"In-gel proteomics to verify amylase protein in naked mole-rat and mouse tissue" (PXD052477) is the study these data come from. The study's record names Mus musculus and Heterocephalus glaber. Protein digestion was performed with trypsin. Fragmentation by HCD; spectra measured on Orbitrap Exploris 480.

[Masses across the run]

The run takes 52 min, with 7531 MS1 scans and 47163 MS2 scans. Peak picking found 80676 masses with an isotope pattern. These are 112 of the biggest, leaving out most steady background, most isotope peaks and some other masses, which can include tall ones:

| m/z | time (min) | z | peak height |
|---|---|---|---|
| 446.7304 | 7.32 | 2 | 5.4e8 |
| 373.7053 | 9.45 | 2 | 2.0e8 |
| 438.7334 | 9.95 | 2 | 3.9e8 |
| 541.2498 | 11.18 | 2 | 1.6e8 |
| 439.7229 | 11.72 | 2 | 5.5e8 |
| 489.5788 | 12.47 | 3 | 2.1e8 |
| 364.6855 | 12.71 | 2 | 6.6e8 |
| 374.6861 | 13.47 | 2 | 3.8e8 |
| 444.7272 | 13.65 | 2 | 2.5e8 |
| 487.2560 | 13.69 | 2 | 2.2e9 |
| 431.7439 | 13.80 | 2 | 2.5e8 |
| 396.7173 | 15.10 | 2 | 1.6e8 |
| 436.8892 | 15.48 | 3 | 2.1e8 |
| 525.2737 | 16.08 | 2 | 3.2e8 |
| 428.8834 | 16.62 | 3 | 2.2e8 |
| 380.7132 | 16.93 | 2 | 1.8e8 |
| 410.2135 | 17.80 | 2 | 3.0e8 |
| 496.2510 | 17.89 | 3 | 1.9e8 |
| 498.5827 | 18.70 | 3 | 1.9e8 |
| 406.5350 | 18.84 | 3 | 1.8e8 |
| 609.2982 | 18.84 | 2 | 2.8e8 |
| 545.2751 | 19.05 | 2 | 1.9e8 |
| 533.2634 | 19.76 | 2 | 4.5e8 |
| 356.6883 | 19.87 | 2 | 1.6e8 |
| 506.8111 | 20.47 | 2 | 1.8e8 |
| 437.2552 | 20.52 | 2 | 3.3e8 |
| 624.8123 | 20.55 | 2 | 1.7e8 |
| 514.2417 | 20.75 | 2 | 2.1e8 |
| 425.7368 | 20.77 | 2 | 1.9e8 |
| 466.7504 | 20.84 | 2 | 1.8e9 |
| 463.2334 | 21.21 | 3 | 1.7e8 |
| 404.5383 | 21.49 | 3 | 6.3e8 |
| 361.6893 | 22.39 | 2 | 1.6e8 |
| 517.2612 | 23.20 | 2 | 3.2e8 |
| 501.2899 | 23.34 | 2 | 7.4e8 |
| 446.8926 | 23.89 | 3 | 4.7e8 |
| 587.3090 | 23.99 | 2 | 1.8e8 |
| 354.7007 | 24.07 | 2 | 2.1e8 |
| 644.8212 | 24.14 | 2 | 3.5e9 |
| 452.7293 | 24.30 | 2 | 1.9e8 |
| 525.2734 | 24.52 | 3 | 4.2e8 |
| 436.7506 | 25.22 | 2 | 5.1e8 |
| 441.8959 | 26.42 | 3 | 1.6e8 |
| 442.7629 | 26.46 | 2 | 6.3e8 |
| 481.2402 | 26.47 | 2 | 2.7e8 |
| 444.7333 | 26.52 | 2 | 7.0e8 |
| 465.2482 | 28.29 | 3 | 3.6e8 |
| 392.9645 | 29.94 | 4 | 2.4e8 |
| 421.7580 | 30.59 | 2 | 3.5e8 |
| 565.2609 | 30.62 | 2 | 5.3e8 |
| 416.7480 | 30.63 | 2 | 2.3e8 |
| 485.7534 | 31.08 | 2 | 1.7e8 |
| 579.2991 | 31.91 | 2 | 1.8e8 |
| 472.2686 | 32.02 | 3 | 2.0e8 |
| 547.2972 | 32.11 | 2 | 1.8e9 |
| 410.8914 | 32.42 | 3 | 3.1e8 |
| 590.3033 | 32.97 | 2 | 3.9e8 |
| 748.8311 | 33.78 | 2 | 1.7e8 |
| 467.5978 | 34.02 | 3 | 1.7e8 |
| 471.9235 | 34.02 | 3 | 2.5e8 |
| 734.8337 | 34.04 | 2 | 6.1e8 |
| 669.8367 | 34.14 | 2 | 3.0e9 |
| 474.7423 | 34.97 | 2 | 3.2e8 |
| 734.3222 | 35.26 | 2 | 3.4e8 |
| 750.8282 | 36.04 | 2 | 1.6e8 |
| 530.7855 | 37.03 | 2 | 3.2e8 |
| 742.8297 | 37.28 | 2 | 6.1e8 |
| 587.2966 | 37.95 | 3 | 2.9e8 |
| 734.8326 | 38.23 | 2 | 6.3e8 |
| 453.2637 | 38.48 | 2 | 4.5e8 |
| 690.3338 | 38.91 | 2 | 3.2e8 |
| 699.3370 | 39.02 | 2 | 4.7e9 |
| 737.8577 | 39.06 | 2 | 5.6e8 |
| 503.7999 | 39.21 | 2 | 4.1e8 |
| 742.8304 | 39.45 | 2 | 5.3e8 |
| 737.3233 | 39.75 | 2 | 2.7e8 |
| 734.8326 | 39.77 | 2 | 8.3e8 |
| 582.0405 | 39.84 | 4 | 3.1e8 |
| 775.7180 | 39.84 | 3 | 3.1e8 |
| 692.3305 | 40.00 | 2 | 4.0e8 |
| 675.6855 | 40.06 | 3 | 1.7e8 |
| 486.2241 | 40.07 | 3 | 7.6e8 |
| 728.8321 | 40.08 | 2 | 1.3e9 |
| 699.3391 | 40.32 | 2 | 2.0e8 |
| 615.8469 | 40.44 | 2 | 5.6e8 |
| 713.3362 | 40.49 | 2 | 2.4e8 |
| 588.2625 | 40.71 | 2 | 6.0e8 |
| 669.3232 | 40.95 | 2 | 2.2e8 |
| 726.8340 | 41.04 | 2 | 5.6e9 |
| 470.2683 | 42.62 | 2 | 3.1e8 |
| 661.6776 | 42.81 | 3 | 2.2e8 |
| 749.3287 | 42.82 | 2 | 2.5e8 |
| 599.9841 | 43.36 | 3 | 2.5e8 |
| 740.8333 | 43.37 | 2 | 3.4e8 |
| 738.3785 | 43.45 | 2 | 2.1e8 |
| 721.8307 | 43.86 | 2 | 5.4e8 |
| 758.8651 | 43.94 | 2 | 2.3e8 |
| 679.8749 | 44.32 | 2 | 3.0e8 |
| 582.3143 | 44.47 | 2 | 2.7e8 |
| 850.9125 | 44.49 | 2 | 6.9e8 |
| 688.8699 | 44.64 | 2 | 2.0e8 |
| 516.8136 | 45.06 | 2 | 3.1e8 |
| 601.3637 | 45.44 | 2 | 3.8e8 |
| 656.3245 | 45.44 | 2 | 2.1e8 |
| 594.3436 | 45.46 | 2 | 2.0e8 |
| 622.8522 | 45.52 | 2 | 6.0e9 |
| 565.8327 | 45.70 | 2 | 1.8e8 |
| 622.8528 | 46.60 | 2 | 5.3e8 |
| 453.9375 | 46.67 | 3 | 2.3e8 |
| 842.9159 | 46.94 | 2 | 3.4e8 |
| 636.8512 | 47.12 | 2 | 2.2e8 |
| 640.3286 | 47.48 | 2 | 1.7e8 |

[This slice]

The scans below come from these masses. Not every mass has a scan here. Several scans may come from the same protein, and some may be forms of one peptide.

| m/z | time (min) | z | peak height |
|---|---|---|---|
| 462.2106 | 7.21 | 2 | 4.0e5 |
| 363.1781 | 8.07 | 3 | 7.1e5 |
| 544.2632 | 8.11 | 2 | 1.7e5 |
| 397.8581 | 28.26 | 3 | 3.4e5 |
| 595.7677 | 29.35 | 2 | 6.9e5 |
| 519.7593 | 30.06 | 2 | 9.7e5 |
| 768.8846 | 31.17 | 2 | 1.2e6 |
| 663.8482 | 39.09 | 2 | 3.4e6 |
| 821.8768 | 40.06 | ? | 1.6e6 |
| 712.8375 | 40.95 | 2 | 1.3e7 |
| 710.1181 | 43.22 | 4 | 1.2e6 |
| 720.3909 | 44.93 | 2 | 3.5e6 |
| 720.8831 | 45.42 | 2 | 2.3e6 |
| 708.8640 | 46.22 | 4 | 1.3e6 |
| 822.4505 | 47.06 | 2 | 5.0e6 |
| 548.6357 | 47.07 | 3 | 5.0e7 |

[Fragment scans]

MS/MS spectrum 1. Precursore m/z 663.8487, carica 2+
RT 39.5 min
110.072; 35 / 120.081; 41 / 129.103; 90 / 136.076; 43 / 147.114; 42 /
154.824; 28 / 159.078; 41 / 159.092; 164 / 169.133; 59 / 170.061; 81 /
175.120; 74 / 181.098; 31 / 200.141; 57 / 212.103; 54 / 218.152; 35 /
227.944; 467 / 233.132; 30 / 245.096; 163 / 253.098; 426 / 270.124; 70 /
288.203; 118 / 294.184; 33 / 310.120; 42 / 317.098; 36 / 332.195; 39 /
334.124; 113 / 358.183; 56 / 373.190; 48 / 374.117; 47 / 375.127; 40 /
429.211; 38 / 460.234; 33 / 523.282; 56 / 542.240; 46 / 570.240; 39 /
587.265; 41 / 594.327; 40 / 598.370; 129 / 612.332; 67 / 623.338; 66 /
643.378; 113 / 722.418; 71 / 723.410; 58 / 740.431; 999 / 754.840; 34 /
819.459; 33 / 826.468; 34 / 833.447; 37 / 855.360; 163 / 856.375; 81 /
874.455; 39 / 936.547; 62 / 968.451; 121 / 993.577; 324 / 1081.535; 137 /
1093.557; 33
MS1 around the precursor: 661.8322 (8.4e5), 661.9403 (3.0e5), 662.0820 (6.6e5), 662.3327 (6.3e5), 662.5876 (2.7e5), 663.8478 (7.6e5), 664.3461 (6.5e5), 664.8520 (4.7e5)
Interpreted peaks:
  147.114 y1 +K
  218.152 y2 +A
  332.195 y3 +N
  643.378 y6 +PTL
  740.431 y7 +P
  936.547 y9 +PV
  993.577 y10 +G
  334.124 b2 +WM[Oxidation]
  587.265 b5 +GPV
  129.103 y1-H2O
  200.141 y2-H2O
  722.418 y7-H2O
  723.410 y7-NH3
  270.124 b2-CH4SO
  294.184 internal PVP
  594.327 internal PPTLNA
  159.092 W immonium
First choice: WM[Oxidation]GPVPPTLNAK, 0.99

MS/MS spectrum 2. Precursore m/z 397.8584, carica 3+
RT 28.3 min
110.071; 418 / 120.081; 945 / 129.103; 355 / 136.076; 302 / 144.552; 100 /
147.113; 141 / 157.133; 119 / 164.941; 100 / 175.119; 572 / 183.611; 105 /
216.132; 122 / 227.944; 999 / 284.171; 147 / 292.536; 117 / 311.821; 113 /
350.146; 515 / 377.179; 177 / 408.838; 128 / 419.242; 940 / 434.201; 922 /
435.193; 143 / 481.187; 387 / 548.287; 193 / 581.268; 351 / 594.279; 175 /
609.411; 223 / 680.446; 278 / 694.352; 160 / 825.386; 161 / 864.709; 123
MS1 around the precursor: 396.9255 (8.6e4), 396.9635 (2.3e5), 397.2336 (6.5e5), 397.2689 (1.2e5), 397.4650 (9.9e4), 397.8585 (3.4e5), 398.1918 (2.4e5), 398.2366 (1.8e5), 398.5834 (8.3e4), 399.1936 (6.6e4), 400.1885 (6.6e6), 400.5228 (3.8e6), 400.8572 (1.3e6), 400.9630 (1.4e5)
Interpreted peaks:
  175.119 y1 +R
  377.179 y3 +SD
  434.201 y4 +G
  581.268 y5 +F
  694.352 y6 +L
  825.386 y7 +M
  350.146 b3-NH3
  481.187 b4-NH3
  594.279 b5-NH3
  110.071 H immonium
  120.081 F immonium
First choice: QTHMLFGSDR, 0.99

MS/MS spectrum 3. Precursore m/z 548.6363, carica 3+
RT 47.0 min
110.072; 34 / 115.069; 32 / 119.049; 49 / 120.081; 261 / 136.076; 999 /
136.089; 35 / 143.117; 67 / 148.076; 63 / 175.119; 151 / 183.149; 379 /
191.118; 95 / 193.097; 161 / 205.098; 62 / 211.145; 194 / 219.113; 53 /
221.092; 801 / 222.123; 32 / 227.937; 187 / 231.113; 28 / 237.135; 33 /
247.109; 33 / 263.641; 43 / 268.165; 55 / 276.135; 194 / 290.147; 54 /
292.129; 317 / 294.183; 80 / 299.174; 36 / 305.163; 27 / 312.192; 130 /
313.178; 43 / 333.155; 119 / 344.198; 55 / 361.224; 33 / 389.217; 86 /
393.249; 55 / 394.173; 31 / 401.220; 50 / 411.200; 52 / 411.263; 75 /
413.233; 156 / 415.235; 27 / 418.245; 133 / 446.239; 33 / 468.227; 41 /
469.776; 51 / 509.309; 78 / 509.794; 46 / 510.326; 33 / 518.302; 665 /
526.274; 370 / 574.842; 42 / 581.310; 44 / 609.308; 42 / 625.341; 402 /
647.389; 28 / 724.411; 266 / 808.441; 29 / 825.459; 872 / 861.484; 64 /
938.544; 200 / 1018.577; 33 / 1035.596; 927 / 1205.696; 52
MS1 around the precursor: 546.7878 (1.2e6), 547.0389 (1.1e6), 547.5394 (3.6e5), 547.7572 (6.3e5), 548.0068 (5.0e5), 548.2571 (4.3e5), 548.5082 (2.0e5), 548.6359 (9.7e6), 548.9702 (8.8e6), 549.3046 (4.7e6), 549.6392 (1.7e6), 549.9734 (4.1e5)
Interpreted peaks:
  175.119 y1 +R
  290.147 y2 +D
  389.217 y3 +V
  526.274 y4 +H
  263.641 y4++
  625.341 y5 +V
  313.178 y5++
  724.411 y6 +V
  825.459 y7 +T
  413.233 y7++
  938.544 y8 +I
  469.776 y8++
  1035.596 y9 +P
  518.302 y9++
  574.842 y10++ +L
  1205.696 y11 +G
  221.092 b2 +YG
  292.129 b3 +A
  609.308 b6 +FGL
  1018.577 y9-NH3
  509.794 y9-NH3++
  193.097 a2
  581.310 a6
  183.149 internal LP-CO
  191.118 internal AF-CO
  205.098 internal FG
  211.145 internal LP
  219.113 internal AF
  237.135 internal VH
  268.165 internal GLP
  276.135 internal GAF
  294.183 internal PIT-H2O
  312.192 internal PIT
  333.155 internal GAFG
  411.263 internal PITV
  415.235 internal FGLP
  510.326 internal PITVV
  647.389 internal PITVVH
  110.072 H immonium
  120.081 F immonium
  136.076 Y immonium
First choice: YGAFGLPITVVHVDR, 0.99

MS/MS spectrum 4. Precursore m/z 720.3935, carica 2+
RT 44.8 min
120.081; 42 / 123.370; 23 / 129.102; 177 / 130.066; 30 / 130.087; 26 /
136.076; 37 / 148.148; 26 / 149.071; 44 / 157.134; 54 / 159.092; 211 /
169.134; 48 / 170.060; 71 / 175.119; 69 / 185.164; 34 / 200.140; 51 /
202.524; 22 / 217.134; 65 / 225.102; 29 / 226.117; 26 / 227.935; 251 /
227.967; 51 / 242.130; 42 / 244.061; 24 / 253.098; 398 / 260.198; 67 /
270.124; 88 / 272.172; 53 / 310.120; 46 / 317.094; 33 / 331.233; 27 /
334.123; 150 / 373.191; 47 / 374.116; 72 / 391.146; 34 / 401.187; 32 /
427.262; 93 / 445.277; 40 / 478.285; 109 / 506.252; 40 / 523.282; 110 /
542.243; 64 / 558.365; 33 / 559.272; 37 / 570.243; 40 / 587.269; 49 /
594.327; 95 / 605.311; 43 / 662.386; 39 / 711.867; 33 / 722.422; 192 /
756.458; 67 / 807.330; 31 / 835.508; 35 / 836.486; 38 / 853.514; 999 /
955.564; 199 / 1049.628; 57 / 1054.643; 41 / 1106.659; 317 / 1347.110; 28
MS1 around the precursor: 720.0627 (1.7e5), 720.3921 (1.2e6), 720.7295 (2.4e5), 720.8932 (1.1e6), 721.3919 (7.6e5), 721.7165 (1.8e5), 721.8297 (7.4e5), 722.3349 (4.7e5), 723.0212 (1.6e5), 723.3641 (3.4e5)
Compared with scan 1, this peptide measures about 113.09 Da heavier. The peaks in common include that scan's b2 and b5. Moved by the same mass: that scan's y1 to 260.198 (y2 here), y2 to 331.233 (y3 here), y3 to 445.277 (y4 here), y6 to 756.458 (y7 here), y7 to 853.514 (y8 here).
Interpreted peaks:
  260.198 y2 +KL
  331.233 y3 +A
  445.277 y4 +N
  558.365 y5 +L
  756.458 y7 +PT
  853.514 y8 +P
  427.262 y8++
  1049.628 y10 +PV
  1106.659 y11 +G
  334.123 b2 +WM[Oxidation]
  391.146 b3 +G
  587.269 b5 +PV
  835.508 y8-H2O
  836.486 y8-NH3
  270.124 b2-CH4SO
  559.272 a5
  711.867 p-NH3++
  200.140 internal AK
  401.187 internal M[Oxidation]GPV
  594.327 internal PPTLNA
  159.092 W immonium
First choice: WM[Oxidation]GPVPPTLNAKL, 0.99

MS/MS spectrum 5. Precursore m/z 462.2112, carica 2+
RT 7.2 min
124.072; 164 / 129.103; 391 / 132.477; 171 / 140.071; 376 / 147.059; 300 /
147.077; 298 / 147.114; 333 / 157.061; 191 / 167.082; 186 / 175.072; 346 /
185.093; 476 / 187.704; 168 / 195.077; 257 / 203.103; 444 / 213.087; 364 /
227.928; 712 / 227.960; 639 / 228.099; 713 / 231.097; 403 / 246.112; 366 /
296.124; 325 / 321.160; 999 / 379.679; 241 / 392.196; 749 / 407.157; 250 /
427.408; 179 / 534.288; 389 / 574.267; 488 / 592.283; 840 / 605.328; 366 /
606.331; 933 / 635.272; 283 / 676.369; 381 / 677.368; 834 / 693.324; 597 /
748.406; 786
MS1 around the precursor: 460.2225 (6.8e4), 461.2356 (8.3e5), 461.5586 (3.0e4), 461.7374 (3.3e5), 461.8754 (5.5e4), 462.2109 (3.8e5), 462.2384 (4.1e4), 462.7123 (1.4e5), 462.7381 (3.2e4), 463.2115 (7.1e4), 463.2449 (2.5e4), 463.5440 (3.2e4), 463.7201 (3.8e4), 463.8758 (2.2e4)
Interpreted peaks:
  147.114 y1 +K
  321.160 y2 +C[Propionamide]
  392.196 y3 +A
  592.283 y5 +EA
  693.324 y6 +T
  231.097 b2 +ET
  129.103 y1-H2O
  574.267 y5-H2O
  213.087 b2-H2O
  203.103 a2
First choice: ETTEAAC[Propionamide]K, 0.70

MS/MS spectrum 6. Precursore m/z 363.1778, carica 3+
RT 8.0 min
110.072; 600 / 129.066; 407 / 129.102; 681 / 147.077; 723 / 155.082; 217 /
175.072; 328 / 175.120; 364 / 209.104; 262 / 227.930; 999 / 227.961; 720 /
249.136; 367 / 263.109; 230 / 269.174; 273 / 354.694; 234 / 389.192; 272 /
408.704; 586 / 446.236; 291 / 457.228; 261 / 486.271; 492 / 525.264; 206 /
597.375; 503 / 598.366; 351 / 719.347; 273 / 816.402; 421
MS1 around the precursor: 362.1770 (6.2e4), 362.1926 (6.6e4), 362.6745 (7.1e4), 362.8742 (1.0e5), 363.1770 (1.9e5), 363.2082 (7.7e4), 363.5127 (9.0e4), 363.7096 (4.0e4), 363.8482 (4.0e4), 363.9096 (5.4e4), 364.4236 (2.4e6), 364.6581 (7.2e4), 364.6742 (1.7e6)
Interpreted peaks:
  525.264 y4
  719.347 y6 +GH
  816.402 y7 +P
  408.704 y7++
  457.228 y8++ +P
  175.072 b2 +SS
  129.102 y1-H2O
  147.077 a2
  389.192 internal PPGH
  110.072 H immonium
First choice: SSPPGHYSQK, 0.90

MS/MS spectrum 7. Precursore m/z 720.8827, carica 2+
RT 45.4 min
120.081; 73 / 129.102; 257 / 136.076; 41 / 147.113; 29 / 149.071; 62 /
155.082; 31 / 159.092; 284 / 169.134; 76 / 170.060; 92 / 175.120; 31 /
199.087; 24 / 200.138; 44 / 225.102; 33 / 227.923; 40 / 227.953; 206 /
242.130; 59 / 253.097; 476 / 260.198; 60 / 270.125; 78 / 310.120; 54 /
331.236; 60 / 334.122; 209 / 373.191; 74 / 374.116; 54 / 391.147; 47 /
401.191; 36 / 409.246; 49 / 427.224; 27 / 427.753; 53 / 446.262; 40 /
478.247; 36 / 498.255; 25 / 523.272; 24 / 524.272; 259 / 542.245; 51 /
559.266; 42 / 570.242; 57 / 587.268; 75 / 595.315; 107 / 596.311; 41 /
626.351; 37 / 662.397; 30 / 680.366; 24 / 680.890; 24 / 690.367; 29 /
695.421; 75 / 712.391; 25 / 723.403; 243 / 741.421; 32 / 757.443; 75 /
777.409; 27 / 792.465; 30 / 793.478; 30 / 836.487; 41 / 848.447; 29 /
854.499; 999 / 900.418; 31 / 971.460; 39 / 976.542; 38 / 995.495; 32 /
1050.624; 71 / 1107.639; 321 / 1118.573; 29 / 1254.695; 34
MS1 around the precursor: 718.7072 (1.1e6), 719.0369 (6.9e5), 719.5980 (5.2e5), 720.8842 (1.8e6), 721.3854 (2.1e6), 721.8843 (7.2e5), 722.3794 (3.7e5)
Relative to scan 4, this peptide measures about 0.98 Da heavier. The peaks in common include that scan's b2, b3, b5, y2 and y3. Moved by the same mass, divided by the ion's charge: that scan's y4 to 446.262, y7 to 757.443, y8 to 854.499, y8++ to 427.753, y10 to 1050.624.
Interpreted peaks:
  260.198 y2 +KL
  331.236 y3 +A
  446.262 y4 +N[Deamidated]
  757.443 y7 +PTL
  854.499 y8 +P
  427.753 y8++
  1050.624 y10 +PV
  1107.639 y11 +G
  1254.695 y12 +M[Oxidation]
  334.122 b2 +WM[Oxidation]
  391.147 b3 +G
  587.268 b5 +PV
  995.495 b9
  836.487 y8-H2O
  270.125 b2-CH4SO
  523.272 b5-CH4SO
  155.082 internal GP
  200.138 internal AK
  409.246 internal PPTL
  498.255 internal PTLN[Deamidated]A
  524.272 internal PPTLN[Deamidated]
  626.351 internal PTLN[Deamidated]AK
  159.092 W immonium
First choice: WM[Oxidation]GPVPPTLN[Deamidated]AKL, 0.95

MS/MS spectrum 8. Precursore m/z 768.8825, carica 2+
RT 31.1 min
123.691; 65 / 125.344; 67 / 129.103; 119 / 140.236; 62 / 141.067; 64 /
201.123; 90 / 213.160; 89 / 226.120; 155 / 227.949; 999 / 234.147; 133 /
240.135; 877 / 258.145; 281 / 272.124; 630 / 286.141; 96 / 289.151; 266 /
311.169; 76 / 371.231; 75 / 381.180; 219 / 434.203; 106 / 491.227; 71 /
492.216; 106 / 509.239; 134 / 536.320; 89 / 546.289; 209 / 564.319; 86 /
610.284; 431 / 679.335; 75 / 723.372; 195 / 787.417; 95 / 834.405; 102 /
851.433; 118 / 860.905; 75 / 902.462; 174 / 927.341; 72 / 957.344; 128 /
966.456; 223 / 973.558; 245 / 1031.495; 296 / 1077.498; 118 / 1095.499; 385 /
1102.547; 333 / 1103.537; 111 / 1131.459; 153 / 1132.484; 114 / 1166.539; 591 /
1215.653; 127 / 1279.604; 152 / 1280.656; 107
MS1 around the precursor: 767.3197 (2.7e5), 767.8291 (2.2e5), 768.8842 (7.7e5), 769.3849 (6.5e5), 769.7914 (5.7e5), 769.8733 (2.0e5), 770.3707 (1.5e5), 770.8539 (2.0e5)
Interpreted peaks:
  234.147 y2 +SK
  381.180 y3 +M[Oxidation]
  509.239 y4 +Q
  610.284 y5 +T
  723.372 y6 +L
  851.433 y7 +Q
  966.456 y8 +D
  1095.499 y9 +E
  1166.539 y10 +A
  258.145 b3 +GTV
  371.231 b4 +L
  129.103 y1-H2O
  491.227 y4-H2O
  492.216 y4-NH3
  546.289 y5-CH4SO
  834.405 y7-NH3
  902.462 y8-CH4SO
  1031.495 y9-CH4SO
  1077.498 y9-H2O
  141.067 b2-H2O
  240.135 b3-H2O
  201.123 internal TV
  213.160 internal VL
First choice: GTVLAEDQLTQM[Oxidation]SK, 0.99

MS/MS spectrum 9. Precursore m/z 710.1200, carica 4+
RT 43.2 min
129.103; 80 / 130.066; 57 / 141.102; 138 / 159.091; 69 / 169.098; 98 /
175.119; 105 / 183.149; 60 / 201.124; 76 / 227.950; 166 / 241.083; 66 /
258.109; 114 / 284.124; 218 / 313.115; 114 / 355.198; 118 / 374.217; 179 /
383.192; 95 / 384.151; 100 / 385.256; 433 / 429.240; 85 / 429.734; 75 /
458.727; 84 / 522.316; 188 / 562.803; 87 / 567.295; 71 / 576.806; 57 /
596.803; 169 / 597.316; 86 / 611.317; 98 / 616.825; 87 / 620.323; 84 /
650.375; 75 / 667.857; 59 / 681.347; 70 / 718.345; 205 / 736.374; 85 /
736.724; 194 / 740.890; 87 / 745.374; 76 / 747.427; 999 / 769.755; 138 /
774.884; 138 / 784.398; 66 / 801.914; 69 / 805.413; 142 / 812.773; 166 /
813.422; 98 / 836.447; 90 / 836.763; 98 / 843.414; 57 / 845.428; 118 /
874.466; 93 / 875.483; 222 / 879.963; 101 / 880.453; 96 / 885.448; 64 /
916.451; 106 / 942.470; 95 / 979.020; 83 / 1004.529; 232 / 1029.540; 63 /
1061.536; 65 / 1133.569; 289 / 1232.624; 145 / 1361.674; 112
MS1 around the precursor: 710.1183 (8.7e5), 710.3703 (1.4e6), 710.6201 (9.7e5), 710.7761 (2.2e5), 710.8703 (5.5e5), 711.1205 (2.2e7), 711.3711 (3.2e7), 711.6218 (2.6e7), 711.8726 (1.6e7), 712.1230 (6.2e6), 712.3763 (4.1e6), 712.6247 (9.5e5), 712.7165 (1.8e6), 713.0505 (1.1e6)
Interpreted peaks:
  175.119 y1 +R
  718.345 y5
  916.451 y7 +PT
  458.727 y7++
  1029.540 y8 +I
  596.803 y9++ +Y
  774.884 y13++
  879.963 y15++ +PL
  736.724 y19+++
  769.755 y20+++ +V
  812.773 y21+++ +E
  836.447 y22+++ +A
  874.466 y23+++ +N
  313.115 b3-H2O
  384.151 b4-H2O
  1061.536 b10-H2O
First choice: ESNAEVPRPVPLIGADYIPTEEERR, 0.99

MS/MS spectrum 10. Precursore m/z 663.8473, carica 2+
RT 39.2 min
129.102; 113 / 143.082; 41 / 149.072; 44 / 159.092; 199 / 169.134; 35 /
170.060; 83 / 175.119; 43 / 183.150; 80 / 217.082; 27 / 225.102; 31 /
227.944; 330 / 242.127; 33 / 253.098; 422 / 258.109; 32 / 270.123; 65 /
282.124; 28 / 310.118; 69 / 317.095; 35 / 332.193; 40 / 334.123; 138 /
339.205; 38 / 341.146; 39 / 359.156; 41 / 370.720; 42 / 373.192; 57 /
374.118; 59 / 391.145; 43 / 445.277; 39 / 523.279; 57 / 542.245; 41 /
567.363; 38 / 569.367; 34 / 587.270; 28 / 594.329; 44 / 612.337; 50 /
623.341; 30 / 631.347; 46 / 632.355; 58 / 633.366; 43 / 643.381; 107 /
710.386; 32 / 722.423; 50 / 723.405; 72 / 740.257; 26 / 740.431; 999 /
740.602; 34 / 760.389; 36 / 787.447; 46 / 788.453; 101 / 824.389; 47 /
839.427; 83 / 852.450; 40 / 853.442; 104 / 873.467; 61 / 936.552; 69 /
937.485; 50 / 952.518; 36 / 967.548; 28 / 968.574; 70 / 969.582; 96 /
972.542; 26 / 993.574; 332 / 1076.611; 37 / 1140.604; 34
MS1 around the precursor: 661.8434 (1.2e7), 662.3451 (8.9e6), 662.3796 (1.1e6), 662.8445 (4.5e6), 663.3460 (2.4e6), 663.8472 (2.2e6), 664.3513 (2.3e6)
Same precursor as scan 1 and at about the same time. Recurring here: scan 1's b2, b5, y3, y6, y7, y9 and y10.
Interpreted peaks:
  332.193 y3 +NAK
  445.277 y4 +L
  643.381 y6 +PT
  740.431 y7 +P
  370.720 y7++
  936.552 y9 +PV
  993.574 y10 +G
  1140.604 y11 +M[Oxidation]
  334.123 b2 +WM[Oxidation]
  391.145 b3 +G
  587.270 b5 +PV
  129.102 y1-H2O
  722.423 y7-H2O
  723.405 y7-NH3
  1076.611 y11-CH4SO
  270.123 b2-CH4SO
  594.329 internal PPTLNA
  159.092 W immonium
First choice: WM[Oxidation]GPVPPTLNAK, 0.99

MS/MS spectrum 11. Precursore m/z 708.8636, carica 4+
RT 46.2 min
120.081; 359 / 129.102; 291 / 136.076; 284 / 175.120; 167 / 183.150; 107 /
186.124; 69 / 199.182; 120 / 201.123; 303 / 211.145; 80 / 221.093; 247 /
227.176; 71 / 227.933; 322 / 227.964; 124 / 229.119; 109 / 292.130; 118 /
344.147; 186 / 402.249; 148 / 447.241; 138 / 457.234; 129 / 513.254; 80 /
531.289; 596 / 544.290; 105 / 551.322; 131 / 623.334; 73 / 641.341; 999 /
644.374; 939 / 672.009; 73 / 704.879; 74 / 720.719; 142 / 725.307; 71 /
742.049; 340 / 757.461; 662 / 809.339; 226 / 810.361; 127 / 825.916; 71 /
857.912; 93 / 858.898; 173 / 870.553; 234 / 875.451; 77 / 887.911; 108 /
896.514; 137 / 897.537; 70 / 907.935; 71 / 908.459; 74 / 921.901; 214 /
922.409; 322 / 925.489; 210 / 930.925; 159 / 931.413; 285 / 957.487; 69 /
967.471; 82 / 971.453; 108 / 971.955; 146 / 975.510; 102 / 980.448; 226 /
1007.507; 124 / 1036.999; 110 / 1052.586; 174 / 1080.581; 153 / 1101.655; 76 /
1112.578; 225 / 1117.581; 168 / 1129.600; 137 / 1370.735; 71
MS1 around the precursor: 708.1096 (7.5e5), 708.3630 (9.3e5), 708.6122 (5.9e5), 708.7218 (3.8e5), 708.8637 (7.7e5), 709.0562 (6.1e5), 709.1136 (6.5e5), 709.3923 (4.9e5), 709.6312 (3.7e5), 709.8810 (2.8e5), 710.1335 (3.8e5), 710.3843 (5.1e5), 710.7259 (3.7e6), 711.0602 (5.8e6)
Relative to scan 3, the neutral mass is about 1188.54 Da heavier. Recurring here: scan 3's b2, b3 and y1. Shifted by that mass, divided by the ion's charge: that scan's y4++ to 857.912 (y14++ here), y7++ to 1007.507 (y17++ here), y9++ to 1112.578 (y19++ here).
Interpreted peaks:
  175.120 y1 +R
  857.912 y14++
  1007.507 y17++ +TVV
  672.009 y17+++
  1112.578 y19++ +PI
  742.049 y19+++
  221.093 b2 +YG
  292.130 b3 +A
  825.916 y14-CH4SO++
  975.510 y17-CH4SO++
  1080.581 y19-CH4SO++
  1117.581 b20-H2O++
  120.081 F immonium
  136.076 Y immonium
First choice: YGAFGLPITVVHVDRQTHM[Oxidation]LFGSDR, 0.60

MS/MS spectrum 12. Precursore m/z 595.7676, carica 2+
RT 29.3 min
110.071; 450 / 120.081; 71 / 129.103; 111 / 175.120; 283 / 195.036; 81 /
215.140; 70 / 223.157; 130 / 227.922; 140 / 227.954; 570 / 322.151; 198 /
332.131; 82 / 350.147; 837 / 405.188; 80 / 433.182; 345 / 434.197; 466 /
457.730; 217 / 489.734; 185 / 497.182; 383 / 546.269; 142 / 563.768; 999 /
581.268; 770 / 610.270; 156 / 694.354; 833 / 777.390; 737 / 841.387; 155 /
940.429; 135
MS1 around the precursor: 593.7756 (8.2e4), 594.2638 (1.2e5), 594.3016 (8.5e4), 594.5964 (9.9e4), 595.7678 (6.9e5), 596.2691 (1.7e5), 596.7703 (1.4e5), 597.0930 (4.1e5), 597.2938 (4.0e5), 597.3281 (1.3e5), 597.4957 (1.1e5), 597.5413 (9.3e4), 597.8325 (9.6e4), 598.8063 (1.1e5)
Against scan 2, this peptide measures about 1.03 Da lighter. Recurring here: that scan's y1, y4, y5 and y6.
Interpreted peaks:
  175.120 y1 +R
  434.197 y4 +GSD
  581.268 y5 +F
  694.354 y6 +L
  841.387 y7 +M[Oxidation]
  489.734 y8++ +H
  350.147 b3 +[Gln->pyro-Glu]-QTH
  497.182 b4 +M[Oxidation]
  610.270 b5 +L
  777.390 y7-CH4SO
  457.730 y8-CH4SO++
  332.131 b3-H2O
  433.182 b4-CH4SO
  546.269 b5-CH4SO
  322.151 a3
  563.768 p-CH4SO++
  110.071 H immonium
  120.081 F immonium
First choice: [Gln->pyro-Glu]-QTHM[Oxidation]LFGSDR, 0.99

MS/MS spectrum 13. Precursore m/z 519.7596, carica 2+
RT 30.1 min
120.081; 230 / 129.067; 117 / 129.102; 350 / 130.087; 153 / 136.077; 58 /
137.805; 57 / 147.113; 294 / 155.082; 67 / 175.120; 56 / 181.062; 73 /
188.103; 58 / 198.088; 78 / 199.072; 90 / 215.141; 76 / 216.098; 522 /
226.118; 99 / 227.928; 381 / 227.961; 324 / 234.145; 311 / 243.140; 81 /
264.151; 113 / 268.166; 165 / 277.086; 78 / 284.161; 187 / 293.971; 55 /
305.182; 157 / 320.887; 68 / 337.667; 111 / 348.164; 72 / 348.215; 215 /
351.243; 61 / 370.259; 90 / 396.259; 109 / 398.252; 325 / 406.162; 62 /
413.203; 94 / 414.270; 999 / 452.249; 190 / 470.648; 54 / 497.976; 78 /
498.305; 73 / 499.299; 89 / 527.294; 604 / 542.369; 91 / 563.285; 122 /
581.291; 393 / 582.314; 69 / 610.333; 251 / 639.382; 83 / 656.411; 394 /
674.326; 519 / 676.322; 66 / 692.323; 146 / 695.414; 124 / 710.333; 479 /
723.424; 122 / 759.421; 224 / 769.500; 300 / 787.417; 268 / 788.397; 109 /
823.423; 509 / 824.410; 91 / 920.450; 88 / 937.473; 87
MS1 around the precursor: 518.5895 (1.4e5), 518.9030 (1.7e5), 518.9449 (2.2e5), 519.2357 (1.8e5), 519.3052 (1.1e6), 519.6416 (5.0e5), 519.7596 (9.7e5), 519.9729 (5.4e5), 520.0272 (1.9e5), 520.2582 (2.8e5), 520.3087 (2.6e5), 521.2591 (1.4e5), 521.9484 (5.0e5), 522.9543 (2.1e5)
Interpreted peaks:
  147.113 y1 +K
  234.145 y2 +S
  305.182 y3 +A
  452.249 y4 +F
  581.291 y5 +E
  710.333 y6 +E
  823.423 y7 +L
  937.473 y8 +N
  216.098 b2 +TN
  129.102 y1-H2O
  130.087 y1-NH3
  563.285 y5-H2O
  692.323 y6-H2O
  920.450 y8-NH3
  198.088 b2-H2O
  199.072 b2-NH3
  188.103 a2
  406.162 internal EEF
  120.081 F immonium
First choice: TNLEEFASK, 0.99
Probably co-isolated: RQLEM[Oxidation]ILNKPGLK, 3+, precursor 519.31. Ions: b3 398.252, y4 414.270, b4 527.294, y5 542.369, y6 656.411, b5 674.326, b6 787.417

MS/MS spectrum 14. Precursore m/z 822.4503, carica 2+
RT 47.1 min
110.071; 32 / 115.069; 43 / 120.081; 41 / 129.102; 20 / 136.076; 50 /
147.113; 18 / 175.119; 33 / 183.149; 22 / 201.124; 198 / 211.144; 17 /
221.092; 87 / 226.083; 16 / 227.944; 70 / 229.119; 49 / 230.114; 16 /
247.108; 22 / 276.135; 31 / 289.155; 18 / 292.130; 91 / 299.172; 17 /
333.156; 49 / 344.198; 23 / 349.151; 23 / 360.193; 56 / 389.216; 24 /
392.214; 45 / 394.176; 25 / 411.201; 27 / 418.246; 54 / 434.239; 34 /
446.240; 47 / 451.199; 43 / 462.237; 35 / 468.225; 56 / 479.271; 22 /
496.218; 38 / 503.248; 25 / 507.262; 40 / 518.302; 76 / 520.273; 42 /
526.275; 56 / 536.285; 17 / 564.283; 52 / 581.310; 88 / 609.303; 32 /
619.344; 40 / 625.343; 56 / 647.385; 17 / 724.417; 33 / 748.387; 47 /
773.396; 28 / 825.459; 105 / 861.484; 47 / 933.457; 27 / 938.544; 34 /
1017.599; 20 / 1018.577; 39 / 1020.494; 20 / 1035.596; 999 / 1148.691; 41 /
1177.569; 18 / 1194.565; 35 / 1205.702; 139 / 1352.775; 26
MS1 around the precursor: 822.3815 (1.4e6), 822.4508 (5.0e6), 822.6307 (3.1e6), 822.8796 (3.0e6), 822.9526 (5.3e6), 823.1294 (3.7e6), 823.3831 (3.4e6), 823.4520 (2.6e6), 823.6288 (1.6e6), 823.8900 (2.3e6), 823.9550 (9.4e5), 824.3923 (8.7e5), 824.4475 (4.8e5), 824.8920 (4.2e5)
Same neutral mass as scan 3, in a different charge state and at about the same time. Recurring here: that scan's y4, y5, y6, y7, y8, y9, y9++ and y11.
Interpreted peaks:
  175.119 y1 +R
  389.216 y3 +VD
  526.275 y4 +H
  625.343 y5 +V
  724.417 y6 +V
  825.459 y7 +T
  938.544 y8 +I
  1035.596 y9 +P
  518.302 y9++
  1148.691 y10 +L
  1205.702 y11 +G
  1352.775 y12 +F
  221.092 b2 +YG
  292.130 b3 +A
  496.218 b5 +FG
  609.303 b6 +L
  1018.577 y9-NH3
  619.344 b12-H2O++
  468.225 a5
  581.310 a6
  183.149 internal LP-CO
  201.124 internal TV
  211.144 internal LP
  276.135 internal GAF
  333.156 internal GAFG
  647.385 internal PITVVH
  110.071 H immonium
  120.081 F immonium
  136.076 Y immonium
First choice: YGAFGLPITVVHVDR, 0.99

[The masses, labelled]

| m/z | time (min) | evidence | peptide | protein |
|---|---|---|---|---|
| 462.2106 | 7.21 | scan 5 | ETTEAAC[Propionamide]K (uncertain) | Gstk1, if the peptide is right |
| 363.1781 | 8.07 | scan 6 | SSPPGHYSQK | Ociad1 |
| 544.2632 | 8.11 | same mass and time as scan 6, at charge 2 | SSPPGHYSQK | Ociad1 |
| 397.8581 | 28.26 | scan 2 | QTHMLFGSDR | Gstk1 |
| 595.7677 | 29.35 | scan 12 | [Gln->pyro-Glu]-QTHM[Oxidation]LFGSDR | Gstk1 |
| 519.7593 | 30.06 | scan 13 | TNLEEFASK | Snf8 |
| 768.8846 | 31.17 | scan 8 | GTVLAEDQLTQM[Oxidation]SK | Snf8 |
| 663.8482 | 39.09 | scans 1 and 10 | WM[Oxidation]GPVPPTLNAK | Gstk1 |
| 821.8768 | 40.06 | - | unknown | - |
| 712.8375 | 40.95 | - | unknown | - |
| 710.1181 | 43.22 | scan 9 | ESNAEVPRPVPLIGADYIPTEEERR | Ociad1 |
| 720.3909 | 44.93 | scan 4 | WM[Oxidation]GPVPPTLNAKL | Gstk1 |
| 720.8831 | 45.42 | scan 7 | WM[Oxidation]GPVPPTLN[Deamidated]AKL | Gstk1 |
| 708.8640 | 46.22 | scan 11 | YGAFGLPITVVHVDRQTHM[Oxidation]LFGSDR (uncertain) | Gstk1, if the peptide is right |
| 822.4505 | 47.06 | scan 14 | YGAFGLPITVVHVDR | Gstk1 |
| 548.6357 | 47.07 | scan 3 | YGAFGLPITVVHVDR | Gstk1 |

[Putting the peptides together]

- Scans 1, 2, 3, 4, 7, 10, 12 and 14: 4 peptides of Glutathione S-transferase kappa (Gstk1, G5C2L7, Heterocephalus glaber). These scans cover residues 178-202 and 214-226 of its 226 residues. Scans 5 and 11 may belong here too.
- Scans 6 and 9: 2 peptides of OCIA domain-containing protein 1 (Ociad1, A0AAX6TDM6, Heterocephalus glaber). These scans cover residues 9-33 and 122-131 of its 248 residues.
- Scans 8 and 13: 2 peptides of Vacuolar-sorting protein SNF8 (Snf8, A0AAX6RE10, Heterocephalus glaber). These scans cover residues 58-71 and 78-86 of its 320 residues.